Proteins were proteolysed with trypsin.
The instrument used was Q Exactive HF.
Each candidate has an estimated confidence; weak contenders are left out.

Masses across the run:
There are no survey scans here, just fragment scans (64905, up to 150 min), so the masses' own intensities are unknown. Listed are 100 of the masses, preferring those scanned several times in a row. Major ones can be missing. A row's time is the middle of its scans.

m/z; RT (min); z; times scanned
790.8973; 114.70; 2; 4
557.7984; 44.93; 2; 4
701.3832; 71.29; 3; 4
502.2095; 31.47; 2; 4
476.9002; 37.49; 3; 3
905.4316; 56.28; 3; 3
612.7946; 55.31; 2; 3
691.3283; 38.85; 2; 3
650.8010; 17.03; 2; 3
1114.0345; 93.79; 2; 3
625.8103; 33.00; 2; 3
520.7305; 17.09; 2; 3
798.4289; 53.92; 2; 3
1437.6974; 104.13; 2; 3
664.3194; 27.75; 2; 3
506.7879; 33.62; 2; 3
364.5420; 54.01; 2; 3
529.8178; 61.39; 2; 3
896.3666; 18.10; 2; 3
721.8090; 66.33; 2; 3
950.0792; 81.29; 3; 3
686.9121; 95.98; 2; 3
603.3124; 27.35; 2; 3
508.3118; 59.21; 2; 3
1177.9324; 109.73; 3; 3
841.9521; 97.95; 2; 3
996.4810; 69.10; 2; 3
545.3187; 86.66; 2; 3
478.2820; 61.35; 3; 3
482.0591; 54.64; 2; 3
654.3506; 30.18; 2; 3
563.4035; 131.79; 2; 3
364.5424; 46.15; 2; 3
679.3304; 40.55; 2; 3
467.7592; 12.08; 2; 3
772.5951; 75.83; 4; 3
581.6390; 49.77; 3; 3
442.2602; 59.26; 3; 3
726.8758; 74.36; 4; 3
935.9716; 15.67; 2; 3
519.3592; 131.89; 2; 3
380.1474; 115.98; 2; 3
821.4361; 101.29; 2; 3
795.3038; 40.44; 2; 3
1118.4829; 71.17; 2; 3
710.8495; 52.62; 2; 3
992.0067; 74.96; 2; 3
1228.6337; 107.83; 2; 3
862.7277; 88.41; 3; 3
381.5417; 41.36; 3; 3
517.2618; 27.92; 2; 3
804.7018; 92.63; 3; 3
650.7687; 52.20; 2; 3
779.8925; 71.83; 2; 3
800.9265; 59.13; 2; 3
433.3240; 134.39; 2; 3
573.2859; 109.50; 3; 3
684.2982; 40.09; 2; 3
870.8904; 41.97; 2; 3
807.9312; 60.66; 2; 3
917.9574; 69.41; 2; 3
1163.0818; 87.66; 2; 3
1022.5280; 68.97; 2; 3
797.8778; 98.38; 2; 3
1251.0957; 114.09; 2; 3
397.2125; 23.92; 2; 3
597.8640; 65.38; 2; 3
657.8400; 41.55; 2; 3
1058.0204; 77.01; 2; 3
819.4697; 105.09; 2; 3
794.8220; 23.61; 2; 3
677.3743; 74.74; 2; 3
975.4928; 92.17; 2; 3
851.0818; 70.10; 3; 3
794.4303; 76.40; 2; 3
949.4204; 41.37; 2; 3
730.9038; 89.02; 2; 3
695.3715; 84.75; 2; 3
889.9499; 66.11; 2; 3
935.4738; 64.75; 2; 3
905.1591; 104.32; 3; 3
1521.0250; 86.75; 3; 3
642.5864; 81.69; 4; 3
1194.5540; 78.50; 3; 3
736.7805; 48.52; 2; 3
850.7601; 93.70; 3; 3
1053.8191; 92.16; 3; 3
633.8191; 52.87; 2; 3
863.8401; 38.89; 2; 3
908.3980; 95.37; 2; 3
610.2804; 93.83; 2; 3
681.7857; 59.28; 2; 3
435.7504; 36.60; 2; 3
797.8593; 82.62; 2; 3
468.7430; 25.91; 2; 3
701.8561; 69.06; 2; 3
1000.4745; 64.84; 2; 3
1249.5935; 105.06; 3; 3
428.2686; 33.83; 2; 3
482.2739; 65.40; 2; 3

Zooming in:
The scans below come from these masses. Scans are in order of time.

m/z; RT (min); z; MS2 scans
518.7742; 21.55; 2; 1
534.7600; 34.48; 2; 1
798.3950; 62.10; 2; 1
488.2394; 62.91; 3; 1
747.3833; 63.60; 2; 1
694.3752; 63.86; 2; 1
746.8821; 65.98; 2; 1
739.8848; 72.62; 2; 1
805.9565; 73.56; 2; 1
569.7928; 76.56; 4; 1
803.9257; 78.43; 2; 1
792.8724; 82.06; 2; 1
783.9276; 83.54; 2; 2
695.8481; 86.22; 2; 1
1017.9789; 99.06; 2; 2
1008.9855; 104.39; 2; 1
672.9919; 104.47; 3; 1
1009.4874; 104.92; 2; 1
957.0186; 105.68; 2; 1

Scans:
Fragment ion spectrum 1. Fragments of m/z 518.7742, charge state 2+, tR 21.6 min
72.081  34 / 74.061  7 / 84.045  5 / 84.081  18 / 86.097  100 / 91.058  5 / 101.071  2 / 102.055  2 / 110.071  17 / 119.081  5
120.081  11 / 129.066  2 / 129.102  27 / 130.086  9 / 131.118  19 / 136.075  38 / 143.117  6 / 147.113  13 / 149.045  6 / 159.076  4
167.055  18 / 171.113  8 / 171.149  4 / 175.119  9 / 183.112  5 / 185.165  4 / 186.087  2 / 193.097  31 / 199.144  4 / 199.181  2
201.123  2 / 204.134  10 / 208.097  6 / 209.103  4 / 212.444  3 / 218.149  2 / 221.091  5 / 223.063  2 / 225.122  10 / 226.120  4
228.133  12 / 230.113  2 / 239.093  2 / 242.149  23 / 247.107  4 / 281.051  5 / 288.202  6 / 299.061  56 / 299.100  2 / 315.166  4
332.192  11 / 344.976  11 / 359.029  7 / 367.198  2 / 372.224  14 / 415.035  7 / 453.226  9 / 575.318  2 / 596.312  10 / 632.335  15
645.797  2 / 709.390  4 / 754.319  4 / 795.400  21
Call: IQYGGSVNAK (very high, 99%)
Fragment annotation: {"imm L/I": 86.097, "imm Y": 136.075, "imm V": 72.081, "internal YG-CO": 193.097, "y1-H2O": 129.102, "b2": 242.149, "y8": 795.400, "imm K-NH3": 84.081, "y7": 632.335, "y1": 147.113, "y3": 332.192, "b2-NH3": 225.122, "y9-H2O²⁺": 453.226, "y1-NH3": 130.086, "internal YG": 221.091, "imm Q-NH3": 84.045, "y3-NH3": 315.166, "y2-NH3": 201.123, "internal NA": 186.087, "y6": 575.318, "imm Q": 101.071, "y2": 218.149}

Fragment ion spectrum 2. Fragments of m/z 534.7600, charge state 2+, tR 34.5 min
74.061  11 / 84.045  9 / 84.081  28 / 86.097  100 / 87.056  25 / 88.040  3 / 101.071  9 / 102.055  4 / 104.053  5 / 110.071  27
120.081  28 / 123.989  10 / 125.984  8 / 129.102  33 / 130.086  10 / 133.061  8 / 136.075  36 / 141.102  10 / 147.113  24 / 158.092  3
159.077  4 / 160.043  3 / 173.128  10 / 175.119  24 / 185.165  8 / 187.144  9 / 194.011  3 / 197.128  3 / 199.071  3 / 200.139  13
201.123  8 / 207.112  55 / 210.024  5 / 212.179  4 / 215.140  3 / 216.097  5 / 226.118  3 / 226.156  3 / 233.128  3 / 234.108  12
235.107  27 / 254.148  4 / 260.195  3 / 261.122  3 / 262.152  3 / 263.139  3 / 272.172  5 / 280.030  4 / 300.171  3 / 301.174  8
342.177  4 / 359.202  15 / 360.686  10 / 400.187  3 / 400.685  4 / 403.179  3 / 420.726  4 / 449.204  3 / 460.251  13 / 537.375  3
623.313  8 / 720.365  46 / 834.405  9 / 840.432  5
Call: SFNPYTPSR (very high, 99%)
Fragment annotation: {"a2": 207.112, "y6": 720.365, "imm Y": 136.075, "imm F": 120.081, "b2": 235.107, "imm N": 87.056, "y1": 175.119, "y3": 359.202, "y4": 460.251, "imm T": 74.061, "y6²⁺": 360.686, "y7": 834.405, "y5": 623.313, "y3-NH3": 342.177, "internal YTPS": 449.204, "y2": 262.152, "y1-NH3": 158.092}

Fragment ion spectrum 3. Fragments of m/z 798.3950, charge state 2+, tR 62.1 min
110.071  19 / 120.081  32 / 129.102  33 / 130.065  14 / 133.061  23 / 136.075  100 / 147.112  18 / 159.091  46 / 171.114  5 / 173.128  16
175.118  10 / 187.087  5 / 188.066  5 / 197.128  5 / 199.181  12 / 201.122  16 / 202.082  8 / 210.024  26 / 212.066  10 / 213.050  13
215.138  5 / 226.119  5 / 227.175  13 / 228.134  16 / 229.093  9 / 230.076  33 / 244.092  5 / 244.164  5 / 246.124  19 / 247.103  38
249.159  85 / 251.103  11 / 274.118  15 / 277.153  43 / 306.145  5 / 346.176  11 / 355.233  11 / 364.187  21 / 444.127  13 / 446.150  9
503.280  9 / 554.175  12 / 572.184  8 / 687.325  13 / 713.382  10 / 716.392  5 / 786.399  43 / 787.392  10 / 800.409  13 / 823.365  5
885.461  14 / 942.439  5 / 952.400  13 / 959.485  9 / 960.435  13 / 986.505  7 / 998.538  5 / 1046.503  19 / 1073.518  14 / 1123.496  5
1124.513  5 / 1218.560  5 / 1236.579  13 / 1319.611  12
Call: LYSWSNEDKLINN (high, 90%)
Fragment annotation: {"imm Y": 136.075, "a2": 249.159, "imm W": 159.091, "b2": 277.153, "y2": 247.103, "y2-NH3": 230.076, "y1": 133.061, "b3": 364.187, "internal SW-CO": 246.124, "y9": 1046.503, "internal IN": 228.134, "internal SW": 274.118, "b10": 1236.579, "internal LI": 227.175, "y11": 1319.611, "internal LI-CO": 199.181, "internal YS": 251.103, "b3-H2O": 346.176, "y2-H2O": 229.093, "y8": 959.485, "internal SNED": 446.150, "internal SN": 202.082, "y6": 716.392, "b9": 1123.496, "y8-NH3": 942.439, "internal NE": 244.092, "b10-H2O": 1218.560}

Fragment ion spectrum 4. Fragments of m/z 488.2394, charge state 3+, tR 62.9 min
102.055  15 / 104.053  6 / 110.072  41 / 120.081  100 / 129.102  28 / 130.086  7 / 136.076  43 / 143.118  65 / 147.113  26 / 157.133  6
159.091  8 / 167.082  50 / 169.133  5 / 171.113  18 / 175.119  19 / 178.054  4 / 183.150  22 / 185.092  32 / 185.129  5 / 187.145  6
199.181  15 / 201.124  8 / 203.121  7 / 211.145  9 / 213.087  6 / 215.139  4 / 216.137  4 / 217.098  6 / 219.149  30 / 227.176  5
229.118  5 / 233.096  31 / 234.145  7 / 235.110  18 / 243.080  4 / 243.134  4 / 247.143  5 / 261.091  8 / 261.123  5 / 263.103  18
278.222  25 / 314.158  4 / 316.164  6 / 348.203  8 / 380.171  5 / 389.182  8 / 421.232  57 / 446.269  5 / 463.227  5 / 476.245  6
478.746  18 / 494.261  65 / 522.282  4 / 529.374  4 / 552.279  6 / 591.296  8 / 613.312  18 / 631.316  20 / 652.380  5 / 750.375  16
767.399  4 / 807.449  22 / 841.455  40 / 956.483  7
Call: EMVFDPLHPYSK (very high, 99%)
Fragment annotation: {"imm F": 120.081, "y4": 494.261, "y7²⁺": 421.232, "imm Y": 136.076, "imm H": 110.072, "y7": 841.455, "internal DP-CO": 185.092, "a2": 233.096, "internal VF-CO": 219.149, "y1-H2O": 129.102, "y1": 147.113, "internal PL-CO": 183.150, "y5": 631.316, "y8²⁺": 478.746, "internal FD-CO": 235.110, "y5-H2O": 613.312, "internal FD": 263.103, "a1": 102.055, "internal PL": 211.145, "b2": 261.091, "internal PLH": 348.203, "y8": 956.483, "y1-NH3": 130.086, "y2": 234.145, "internal DP": 213.087, "y5²⁺": 316.164, "y9²⁺": 552.279, "imm M": 104.053, "internal VF": 247.143, "internal PY": 261.123, "internal DPLH": 463.227, "y2-H2O": 216.137, "b2-H2O": 243.080}

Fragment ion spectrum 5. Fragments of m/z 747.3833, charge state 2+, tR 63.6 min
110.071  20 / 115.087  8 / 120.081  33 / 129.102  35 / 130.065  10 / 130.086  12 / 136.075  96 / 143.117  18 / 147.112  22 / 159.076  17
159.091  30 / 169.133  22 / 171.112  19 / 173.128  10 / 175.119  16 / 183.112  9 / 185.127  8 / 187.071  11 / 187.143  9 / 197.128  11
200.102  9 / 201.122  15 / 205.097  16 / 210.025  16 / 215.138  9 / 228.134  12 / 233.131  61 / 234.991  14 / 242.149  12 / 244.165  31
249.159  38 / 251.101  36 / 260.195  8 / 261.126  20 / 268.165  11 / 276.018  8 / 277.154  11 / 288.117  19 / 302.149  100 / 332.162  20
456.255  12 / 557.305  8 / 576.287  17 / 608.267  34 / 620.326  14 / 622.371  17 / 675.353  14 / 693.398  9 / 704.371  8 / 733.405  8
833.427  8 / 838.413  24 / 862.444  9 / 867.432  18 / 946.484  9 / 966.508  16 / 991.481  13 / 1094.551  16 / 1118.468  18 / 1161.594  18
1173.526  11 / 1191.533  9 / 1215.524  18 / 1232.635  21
Call: M(ox)IAGLEEISDGTLK selected as M+1 (very high, 99%)
Fragment annotation: {"a2": 233.131, "y1-H2O": 129.102, "y1": 147.112, "y12": 1232.635, "b2": 261.126, "b3": 332.162, "y11": 1161.594, "y6": 620.326, "y9": 991.481, "y1-NH3": 130.086, "b2-CH4SO": 197.128, "b3-CH4SO": 268.165, "y8": 862.444, "y7": 733.405, "y2": 260.195}

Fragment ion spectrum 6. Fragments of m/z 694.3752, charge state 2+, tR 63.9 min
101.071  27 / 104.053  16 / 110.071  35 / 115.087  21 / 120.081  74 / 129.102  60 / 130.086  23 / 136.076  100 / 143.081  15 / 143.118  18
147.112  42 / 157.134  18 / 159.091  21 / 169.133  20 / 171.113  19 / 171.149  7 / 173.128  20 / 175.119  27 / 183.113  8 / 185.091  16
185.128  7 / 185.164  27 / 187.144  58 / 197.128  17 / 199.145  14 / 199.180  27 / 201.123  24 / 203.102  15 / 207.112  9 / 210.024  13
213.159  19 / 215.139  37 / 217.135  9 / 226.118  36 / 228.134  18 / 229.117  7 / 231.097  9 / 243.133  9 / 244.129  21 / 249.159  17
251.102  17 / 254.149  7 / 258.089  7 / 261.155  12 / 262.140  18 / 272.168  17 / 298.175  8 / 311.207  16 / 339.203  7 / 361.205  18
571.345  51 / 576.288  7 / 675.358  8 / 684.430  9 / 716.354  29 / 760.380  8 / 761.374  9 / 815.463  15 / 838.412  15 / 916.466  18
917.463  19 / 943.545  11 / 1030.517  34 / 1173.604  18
Call: LTTEQMLPIVDK (high, 90%)
Fragment annotation: {"y1-H2O": 129.102, "a2": 187.144, "y5": 571.345, "y1": 147.112, "b2": 215.139, "imm Q": 101.071, "y1-NH3": 130.086, "y2-H2O": 244.129, "y2": 262.140, "y10": 1173.604, "y3": 361.205, "b2-H2O": 197.128, "imm M": 104.053, "y7": 815.463, "y8": 943.545, "y6": 684.430, "b3-H2O": 298.175}

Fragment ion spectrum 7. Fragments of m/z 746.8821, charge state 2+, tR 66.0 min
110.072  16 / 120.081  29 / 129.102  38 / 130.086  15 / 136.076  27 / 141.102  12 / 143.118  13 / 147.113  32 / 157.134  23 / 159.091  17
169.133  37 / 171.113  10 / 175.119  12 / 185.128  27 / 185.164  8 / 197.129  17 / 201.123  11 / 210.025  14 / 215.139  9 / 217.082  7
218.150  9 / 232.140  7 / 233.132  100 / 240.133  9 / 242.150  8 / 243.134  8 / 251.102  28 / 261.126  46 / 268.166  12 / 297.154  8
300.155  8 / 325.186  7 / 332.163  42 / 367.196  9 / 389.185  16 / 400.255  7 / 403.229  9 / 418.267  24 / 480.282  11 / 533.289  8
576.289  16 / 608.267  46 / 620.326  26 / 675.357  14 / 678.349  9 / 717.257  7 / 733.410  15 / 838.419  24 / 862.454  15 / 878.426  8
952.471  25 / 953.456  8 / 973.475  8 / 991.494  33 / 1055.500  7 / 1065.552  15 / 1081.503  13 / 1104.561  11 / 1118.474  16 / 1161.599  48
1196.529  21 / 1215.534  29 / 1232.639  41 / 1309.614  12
Call: M(ox)IAGLEEISDGTLK (very high, 99%)
Fragment annotation: {"a2": 233.132, "y11": 1161.599, "b2": 261.126, "b3": 332.163, "y12": 1232.639, "y1-H2O": 129.102, "y9": 991.494, "y1": 147.113, "internal IA": 185.128, "y6": 620.326, "y4": 418.267, "internal IA-CO": 157.134, "b2-CH4SO": 197.129, "b4": 389.185, "y7": 733.410, "y8": 862.454, "y1-NH3": 130.086, "internal GL-CO": 143.118, "b3-CH4SO": 268.166, "internal IS": 201.123, "internal GL": 171.113, "internal TL": 215.139, "internal IAG": 242.150, "y5": 533.289, "internal GLE": 300.155, "y9-H2O": 973.475, "internal LE": 243.134, "b4-CH4SO": 325.186, "y4-H2O": 400.255}

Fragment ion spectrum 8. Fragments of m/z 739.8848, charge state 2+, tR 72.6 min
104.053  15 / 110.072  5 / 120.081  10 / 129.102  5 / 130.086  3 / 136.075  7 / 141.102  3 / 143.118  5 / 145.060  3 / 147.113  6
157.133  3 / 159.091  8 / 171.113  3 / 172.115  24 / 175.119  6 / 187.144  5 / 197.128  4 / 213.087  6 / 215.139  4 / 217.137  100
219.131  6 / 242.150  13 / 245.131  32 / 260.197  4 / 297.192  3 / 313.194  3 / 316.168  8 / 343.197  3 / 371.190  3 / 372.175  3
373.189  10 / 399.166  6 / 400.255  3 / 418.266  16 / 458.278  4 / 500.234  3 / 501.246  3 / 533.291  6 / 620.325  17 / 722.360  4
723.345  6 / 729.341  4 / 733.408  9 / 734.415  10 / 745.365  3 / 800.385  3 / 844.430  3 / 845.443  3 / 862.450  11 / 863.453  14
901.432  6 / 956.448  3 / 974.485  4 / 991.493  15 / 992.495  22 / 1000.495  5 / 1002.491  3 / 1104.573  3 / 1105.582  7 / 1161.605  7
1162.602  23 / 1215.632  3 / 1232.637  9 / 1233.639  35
Call: MIAGLEEISDGTLK selected as M+2 (very high, 99%)
Fragment annotation: {"a2": 217.137, "y12 13C": 1233.639, "b2": 245.131, "y11 13C": 1162.602, "y9 13C": 992.495, "y6": 620.325, "y4": 418.266, "imm M": 104.053, "y9": 991.493, "y8 13C": 863.453, "internal IAG": 242.150, "y8": 862.450, "y7 13C": 734.415, "b4": 373.189, "y12": 1232.637, "y7": 733.408, "b3": 316.168, "y11": 1161.605, "y10 13C": 1105.582, "y1": 147.113, "y5": 533.291, "internal GL-CO": 143.118, "internal TL-CO": 187.144, "y1-H2O": 129.102, "y2": 260.197, "internal TL": 215.139, "internal TL-H2O": 197.128, "internal LEE": 372.175, "internal GL": 171.113, "y1-NH3": 130.086, "y8-H2O": 844.430, "y10": 1104.573, "y4-H2O": 400.255, "internal AGLE": 371.190}

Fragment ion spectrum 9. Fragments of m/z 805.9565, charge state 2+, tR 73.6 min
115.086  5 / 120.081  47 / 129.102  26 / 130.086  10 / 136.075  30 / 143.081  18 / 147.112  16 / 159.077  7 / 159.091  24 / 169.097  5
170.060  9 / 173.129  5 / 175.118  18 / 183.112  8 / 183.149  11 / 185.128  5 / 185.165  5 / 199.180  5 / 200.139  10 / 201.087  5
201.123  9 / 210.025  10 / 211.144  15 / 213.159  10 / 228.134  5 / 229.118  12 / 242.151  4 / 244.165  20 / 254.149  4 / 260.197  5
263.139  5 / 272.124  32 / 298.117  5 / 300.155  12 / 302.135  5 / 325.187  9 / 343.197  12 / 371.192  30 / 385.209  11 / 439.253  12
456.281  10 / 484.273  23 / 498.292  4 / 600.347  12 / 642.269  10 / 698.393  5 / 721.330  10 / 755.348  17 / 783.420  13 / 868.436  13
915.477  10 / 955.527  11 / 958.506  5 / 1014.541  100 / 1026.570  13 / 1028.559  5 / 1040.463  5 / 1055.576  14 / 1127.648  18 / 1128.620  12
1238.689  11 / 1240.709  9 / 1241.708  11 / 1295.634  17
Call: AAEVLLPGETEQLLK (very high, 99%)
Fragment annotation: {"y9": 1014.541, "b3": 272.124, "b4": 371.192, "y1-H2O": 129.102, "b5": 484.273, "b2": 143.081, "y1": 147.112, "internal AEV": 300.155, "a4": 343.197, "y11 13C": 1241.708, "a5": 456.281, "internal PGETEQ": 642.269, "y1-NH3": 130.086, "y11": 1240.709, "a2": 115.086, "y2": 260.197}

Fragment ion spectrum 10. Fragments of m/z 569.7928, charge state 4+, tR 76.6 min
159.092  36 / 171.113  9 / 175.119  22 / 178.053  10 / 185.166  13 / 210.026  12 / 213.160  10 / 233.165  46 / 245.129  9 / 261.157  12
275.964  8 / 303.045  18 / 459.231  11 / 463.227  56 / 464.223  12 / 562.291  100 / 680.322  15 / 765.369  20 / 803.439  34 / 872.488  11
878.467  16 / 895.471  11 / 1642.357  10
Call: GKDLVHFFNEDGLGAIVNSSR selected as M+1 (high, 90%)
Fragment annotation: {"y5": 562.291, "y4": 463.227, "y8": 803.439, "y1": 175.119, "b14²⁺": 765.369, "b12²⁺": 680.322, "internal LV-CO": 185.166, "internal LV": 213.160, "internal GL": 171.113, "y2-NH3": 245.129}

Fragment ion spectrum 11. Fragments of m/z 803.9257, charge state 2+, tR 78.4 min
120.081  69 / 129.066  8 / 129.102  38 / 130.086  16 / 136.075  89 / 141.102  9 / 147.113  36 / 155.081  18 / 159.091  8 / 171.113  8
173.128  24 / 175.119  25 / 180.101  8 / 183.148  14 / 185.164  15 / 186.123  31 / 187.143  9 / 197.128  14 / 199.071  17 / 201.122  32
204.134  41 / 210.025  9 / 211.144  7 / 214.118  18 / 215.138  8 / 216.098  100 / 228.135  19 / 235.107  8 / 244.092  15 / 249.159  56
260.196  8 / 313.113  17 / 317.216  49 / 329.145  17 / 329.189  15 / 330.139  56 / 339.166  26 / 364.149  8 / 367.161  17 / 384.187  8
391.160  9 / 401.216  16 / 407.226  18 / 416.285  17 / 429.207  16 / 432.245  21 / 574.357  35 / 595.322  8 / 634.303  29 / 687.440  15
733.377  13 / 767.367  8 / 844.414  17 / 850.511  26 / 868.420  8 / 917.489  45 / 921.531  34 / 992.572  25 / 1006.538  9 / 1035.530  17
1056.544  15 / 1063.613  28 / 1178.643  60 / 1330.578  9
Call: TNNVDAAAYLGTVLGK (very high, 99%)
Fragment annotation: {"b2": 216.098, "imm Y": 136.075, "y12": 1178.643, "b3": 330.139, "y3": 317.216, "y2": 204.134, "y1-H2O": 129.102, "y1": 147.113, "y6": 574.357, "y9": 921.531, "internal TV": 201.122, "y2-H2O": 186.123, "y11": 1063.613, "y8": 850.511, "y10": 992.572, "internal TV-CO": 173.128, "internal NV": 214.118, "internal NVD": 329.145, "b2-NH3": 199.071, "y4": 416.285, "b3-NH3": 313.113, "b4": 429.207, "y1-NH3": 130.086, "a4": 401.216, "y7": 687.440, "internal LG": 171.113, "internal AY": 235.107}

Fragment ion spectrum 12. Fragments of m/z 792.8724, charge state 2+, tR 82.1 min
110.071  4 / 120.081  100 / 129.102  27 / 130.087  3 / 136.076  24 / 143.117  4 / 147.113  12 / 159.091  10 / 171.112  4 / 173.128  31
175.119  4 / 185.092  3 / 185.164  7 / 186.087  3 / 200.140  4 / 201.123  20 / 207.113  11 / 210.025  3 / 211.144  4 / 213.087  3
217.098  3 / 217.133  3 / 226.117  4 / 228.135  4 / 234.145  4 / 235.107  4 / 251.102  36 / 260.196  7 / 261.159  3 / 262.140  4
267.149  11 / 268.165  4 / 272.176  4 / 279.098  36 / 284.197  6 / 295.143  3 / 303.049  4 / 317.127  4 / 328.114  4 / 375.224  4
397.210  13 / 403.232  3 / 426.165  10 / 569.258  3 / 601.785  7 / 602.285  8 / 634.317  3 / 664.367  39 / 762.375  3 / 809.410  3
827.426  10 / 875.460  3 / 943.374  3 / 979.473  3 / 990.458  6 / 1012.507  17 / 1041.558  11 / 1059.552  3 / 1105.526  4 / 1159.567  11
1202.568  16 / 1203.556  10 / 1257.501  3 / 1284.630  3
Call: DYFFGQYPGIYSK (very high, 99%)
Fragment annotation: {"imm F": 120.081, "y6": 664.367, "a2": 251.102, "b2": 279.098, "y1-H2O": 129.102, "imm Y": 136.076, "y9": 1012.507, "y3": 397.210, "y1": 147.113, "internal FF-CO": 267.149, "y10": 1159.567, "y7": 827.426, "b3": 426.165, "internal GI": 171.112, "y2": 234.145, "internal GI-CO": 143.117, "internal PGI": 268.165, "y7-H2O": 809.410, "internal GQ": 186.087, "internal FF": 295.143, "y1-NH3": 130.087}

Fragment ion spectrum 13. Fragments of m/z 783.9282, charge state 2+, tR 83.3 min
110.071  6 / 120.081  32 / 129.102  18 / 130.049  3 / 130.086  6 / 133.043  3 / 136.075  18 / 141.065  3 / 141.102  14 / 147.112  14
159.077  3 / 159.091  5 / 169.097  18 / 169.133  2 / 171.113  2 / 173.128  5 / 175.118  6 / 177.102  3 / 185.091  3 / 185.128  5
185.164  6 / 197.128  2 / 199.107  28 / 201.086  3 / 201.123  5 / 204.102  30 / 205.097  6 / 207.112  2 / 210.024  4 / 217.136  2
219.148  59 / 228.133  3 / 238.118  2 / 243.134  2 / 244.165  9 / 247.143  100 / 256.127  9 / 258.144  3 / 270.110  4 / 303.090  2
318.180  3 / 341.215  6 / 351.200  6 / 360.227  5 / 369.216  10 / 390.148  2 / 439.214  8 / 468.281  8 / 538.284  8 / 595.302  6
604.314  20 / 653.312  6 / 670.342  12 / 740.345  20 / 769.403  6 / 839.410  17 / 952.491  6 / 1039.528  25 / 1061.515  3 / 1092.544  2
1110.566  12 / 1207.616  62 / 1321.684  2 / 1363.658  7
Call: VFIPASLVSDVYEK (very high, 99%)
Fragment annotation: {"b2": 247.143, "y11": 1207.616, "a2": 219.148, "imm F": 120.081, "y9": 1039.528, "y6": 740.345, "y11²⁺": 604.314, "y1-H2O": 129.102, "internal PA": 169.097, "imm Y": 136.075, "y7": 839.410, "y1": 147.112, "internal PA-CO": 141.102, "y10": 1110.566, "internal PAS": 256.127, "y4": 538.284, "internal PASLV": 468.281, "y3": 439.214, "y1-NH3": 130.086, "y5": 653.312, "y8": 952.491, "y11-H2O²⁺": 595.302, "internal SL": 201.123, "internal SL-CO": 173.128, "b3": 360.227, "internal AS-H2O": 141.065, "y2-H2O": 258.144, "internal AS": 159.077, "internal PAS-H2O": 238.118, "y10-H2O": 1092.544}

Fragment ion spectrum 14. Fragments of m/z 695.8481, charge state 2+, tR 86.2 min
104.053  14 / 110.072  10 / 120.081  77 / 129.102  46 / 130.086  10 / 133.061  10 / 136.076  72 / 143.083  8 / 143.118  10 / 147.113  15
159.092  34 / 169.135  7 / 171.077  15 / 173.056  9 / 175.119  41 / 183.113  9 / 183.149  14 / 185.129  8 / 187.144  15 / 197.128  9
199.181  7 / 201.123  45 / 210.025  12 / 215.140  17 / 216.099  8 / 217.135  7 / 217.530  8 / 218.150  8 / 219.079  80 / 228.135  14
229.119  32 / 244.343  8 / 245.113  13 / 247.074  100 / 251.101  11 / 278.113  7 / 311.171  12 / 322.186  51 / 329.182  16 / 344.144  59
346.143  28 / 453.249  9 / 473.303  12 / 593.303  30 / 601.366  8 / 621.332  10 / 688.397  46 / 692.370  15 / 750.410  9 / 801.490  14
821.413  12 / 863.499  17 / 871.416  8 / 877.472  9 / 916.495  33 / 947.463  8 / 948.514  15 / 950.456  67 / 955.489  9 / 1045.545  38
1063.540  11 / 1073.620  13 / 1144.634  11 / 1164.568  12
Call: DMVEDISGALAAAK (very high, 99%)
Fragment annotation: {"b2": 247.074, "a2": 219.079, "internal VED": 344.144, "y1-H2O": 129.102, "y8": 688.397, "y2-NH3": 201.123, "y11": 1045.545, "y10": 916.495, "b3": 346.143, "internal ISGA": 329.182, "y1": 147.113, "imm M": 104.053, "y9": 801.490, "y5": 473.303, "y12": 1144.634, "y1-NH3": 130.086, "y7": 601.366, "internal SGA": 216.099, "y2": 218.150}

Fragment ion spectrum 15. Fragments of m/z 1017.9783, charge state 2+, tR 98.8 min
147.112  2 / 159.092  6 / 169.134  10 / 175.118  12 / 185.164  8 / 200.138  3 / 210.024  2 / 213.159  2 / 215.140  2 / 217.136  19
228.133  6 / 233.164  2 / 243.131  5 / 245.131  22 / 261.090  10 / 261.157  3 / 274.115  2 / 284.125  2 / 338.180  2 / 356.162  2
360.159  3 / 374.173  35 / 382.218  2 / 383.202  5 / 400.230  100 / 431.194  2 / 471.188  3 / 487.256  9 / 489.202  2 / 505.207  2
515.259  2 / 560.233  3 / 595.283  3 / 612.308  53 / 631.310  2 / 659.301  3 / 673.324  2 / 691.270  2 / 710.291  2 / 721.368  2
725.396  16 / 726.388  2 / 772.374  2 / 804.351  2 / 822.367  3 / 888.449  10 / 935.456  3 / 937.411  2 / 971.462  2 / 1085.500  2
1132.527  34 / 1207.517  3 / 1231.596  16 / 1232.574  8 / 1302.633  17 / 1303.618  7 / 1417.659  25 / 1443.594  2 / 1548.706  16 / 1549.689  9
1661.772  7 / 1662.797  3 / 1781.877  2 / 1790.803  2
Call: IMELM(ox)DAVDSWIPDPQR selected as M+3 (high, 95%)
Fragment annotation: {"y3": 400.230, "y5": 612.308, "b3": 374.173, "b2": 245.131, "a2": 217.136, "y6": 725.396, "y1": 175.118, "internal ME": 261.090, "b4": 487.256, "imm W": 159.092, "y3-NH3": 383.202, "y5-NH3": 595.283, "b3-H2O": 356.162, "y4": 515.259, "y3-H2O": 382.218, "internal SW": 274.115}

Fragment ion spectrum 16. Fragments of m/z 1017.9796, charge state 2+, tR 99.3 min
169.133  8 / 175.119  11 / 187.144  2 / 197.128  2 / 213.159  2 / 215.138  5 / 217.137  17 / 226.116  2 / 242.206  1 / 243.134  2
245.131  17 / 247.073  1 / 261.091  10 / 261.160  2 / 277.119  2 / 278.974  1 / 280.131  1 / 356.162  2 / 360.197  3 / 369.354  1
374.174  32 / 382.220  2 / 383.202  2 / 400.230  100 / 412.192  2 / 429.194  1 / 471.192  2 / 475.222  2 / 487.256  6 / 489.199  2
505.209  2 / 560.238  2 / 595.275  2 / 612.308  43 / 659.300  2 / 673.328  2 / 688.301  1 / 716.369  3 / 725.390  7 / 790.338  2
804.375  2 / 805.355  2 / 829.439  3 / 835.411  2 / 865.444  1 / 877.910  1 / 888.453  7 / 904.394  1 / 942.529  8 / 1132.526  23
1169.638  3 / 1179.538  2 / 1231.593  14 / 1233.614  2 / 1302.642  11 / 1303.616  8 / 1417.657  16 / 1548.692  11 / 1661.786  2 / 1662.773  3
Call: IMELM(ox)DAVDSWIPDPQR selected as M+3 (high, 85%)
Fragment annotation: {"y3": 400.230, "y5": 612.308, "b3": 374.174, "a2": 217.137, "b2": 245.131, "y1": 175.119, "internal ME": 261.091, "y6": 725.390, "b4": 487.256, "internal EL-CO": 215.138, "y3-NH3": 383.202, "internal EL": 243.134, "y3-H2O": 382.220, "internal PQ": 226.116, "b3-H2O": 356.162}

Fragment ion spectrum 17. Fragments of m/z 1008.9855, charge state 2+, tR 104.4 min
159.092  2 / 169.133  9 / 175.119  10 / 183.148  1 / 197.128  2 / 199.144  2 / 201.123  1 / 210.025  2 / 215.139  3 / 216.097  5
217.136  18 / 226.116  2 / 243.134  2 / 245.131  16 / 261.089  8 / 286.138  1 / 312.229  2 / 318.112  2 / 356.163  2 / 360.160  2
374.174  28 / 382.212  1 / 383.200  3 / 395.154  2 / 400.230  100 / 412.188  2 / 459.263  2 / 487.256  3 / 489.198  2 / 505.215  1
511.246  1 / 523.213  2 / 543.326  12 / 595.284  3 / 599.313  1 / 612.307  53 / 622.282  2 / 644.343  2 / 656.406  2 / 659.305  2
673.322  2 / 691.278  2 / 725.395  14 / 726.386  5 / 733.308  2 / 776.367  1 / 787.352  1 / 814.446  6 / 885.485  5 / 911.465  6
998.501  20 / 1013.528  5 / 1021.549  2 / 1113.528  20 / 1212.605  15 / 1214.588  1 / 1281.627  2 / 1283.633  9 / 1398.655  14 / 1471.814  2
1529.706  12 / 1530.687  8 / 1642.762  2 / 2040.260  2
Call: IMELMDAVDSWIPDPQR selected as M+1 (very high, 99%)
Fragment annotation: {"y3": 400.230, "y5": 612.307, "b3": 374.174, "y8": 998.501, "y9": 1113.528, "a2": 217.136, "b2": 245.131, "y10": 1212.605, "y12": 1398.655, "y6": 725.395, "y13": 1529.706, "y1": 175.119, "y11": 1283.633, "internal ME": 261.089, "y7": 911.465, "y3-NH3": 383.200, "b4": 487.256, "internal EL-CO": 215.139, "y5-NH3": 595.284, "internal LMD": 360.160, "a4": 459.263, "internal EL": 243.134, "internal PQ": 226.116, "y14": 1642.762, "imm W": 159.092, "b3-H2O": 356.163, "internal MDA": 318.112, "internal ELMD": 489.198, "internal DAV": 286.138, "internal MELM": 505.215}

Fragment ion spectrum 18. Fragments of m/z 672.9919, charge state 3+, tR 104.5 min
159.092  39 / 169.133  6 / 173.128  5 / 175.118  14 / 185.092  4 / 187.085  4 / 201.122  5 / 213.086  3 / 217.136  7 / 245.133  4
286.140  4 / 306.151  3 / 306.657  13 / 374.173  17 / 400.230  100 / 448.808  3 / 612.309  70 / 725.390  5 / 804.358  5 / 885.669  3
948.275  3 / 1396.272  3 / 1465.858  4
Call: IMELMDAVDSWIPDPQR selected as M+1 (high, 90%)
Fragment annotation: {"y3": 400.230, "y5": 612.309, "imm W": 159.092, "b3": 374.173, "y1": 175.118, "y5²⁺": 306.657, "a2": 217.136, "y6": 725.390, "b7": 804.358, "internal DAV": 286.140, "b2": 245.133, "internal PD-CO": 185.092, "internal PD": 213.086}

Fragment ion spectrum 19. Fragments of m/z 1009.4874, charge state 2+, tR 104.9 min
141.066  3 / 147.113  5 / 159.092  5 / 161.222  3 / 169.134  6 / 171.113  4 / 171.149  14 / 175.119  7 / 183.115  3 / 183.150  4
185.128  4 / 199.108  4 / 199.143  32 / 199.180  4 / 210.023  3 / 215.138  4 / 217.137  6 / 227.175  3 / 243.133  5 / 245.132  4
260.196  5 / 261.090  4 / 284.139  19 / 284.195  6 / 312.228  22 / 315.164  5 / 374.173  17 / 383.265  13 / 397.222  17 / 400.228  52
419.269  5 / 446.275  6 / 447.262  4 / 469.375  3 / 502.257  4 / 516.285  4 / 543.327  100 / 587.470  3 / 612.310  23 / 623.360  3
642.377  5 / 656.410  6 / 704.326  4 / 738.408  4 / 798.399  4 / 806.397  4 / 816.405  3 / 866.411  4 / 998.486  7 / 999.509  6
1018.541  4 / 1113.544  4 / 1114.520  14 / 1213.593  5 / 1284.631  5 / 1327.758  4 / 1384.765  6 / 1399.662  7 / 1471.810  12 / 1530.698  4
Call: IMELMDAVDSWIPDPQR selected as M+2 (low, 60%)
Fragment annotation: {"y3": 400.228, "y5": 612.310, "internal WIP": 397.222, "b3": 374.173, "y1": 175.119, "a2": 217.137, "imm W": 159.092, "y9": 1113.544, "b2": 245.132}

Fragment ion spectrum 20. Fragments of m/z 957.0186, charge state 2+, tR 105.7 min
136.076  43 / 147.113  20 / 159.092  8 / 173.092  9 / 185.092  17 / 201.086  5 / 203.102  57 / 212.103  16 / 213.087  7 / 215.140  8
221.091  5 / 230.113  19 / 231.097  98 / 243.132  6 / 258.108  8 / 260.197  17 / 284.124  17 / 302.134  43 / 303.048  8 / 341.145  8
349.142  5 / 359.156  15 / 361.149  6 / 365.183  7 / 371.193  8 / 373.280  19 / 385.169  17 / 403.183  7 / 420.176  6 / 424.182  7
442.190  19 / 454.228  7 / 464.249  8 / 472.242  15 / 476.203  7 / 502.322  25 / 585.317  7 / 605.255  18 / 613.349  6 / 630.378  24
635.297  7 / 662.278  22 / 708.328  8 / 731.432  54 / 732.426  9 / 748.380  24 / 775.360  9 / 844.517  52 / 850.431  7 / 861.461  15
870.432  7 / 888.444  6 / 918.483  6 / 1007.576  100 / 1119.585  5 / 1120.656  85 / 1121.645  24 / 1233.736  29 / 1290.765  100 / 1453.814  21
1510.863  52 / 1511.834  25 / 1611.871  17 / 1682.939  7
Call: TEATGYGLLYLTQELLK (very high, 99%)
Fragment annotation: {"y11": 1290.765, "y8": 1007.576, "b2": 231.097, "y9": 1120.656, "a2": 203.102, "y6": 731.432, "y13": 1510.863, "y7": 844.517, "b3": 302.134, "imm Y": 136.076, "y10": 1233.736, "y4": 502.322, "y5": 630.378, "b7-H2O": 662.278, "y12": 1453.814, "y1": 147.113, "b5-H2O": 442.190, "y3": 373.280, "internal TQ": 230.113, "b6-H2O": 605.255, "y2": 260.197, "y14": 1611.871, "b4-H2O": 385.169, "b3-H2O": 284.124, "internal TQ-H2O": 212.103, "internal TQE": 359.156, "internal LTQE": 472.242, "internal AT": 173.092, "b8-H2O": 775.360, "internal LT": 215.140, "internal QE": 258.108, "internal QEL": 371.193, "internal TQE-H2O": 341.145, "y15": 1682.939, "b2-H2O": 213.087, "b4": 403.183, "b9-H2O": 888.444, "internal EL": 243.132, "y5-NH3": 613.349, "internal GY": 221.091, "internal EA": 201.086}

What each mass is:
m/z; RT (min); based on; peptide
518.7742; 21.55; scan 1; IQYGGSVNAK
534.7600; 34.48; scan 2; SFNPYTPSR
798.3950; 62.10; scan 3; LYSWSNEDKLINN
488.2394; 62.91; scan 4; EMVFDPLHPYSK
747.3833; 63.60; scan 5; M(ox)IAGLEEISDGTLK selected as M+1
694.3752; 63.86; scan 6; LTTEQMLPIVDK
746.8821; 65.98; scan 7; M(ox)IAGLEEISDGTLK
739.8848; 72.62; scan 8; MIAGLEEISDGTLK selected as M+2
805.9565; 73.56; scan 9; AAEVLLPGETEQLLK
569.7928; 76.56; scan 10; GKDLVHFFNEDGLGAIVNSSR selected as M+1
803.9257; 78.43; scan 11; TNNVDAAAYLGTVLGK
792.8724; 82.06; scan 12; DYFFGQYPGIYSK
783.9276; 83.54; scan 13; VFIPASLVSDVYEK
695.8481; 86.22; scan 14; DMVEDISGALAAAK
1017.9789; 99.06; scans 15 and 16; IMELM(ox)DAVDSWIPDPQR selected as M+3
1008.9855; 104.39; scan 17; IMELMDAVDSWIPDPQR selected as M+1
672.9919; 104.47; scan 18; IMELMDAVDSWIPDPQR selected as M+1
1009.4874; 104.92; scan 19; IMELMDAVDSWIPDPQR selected as M+2 (uncertain)
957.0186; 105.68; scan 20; TEATGYGLLYLTQELLK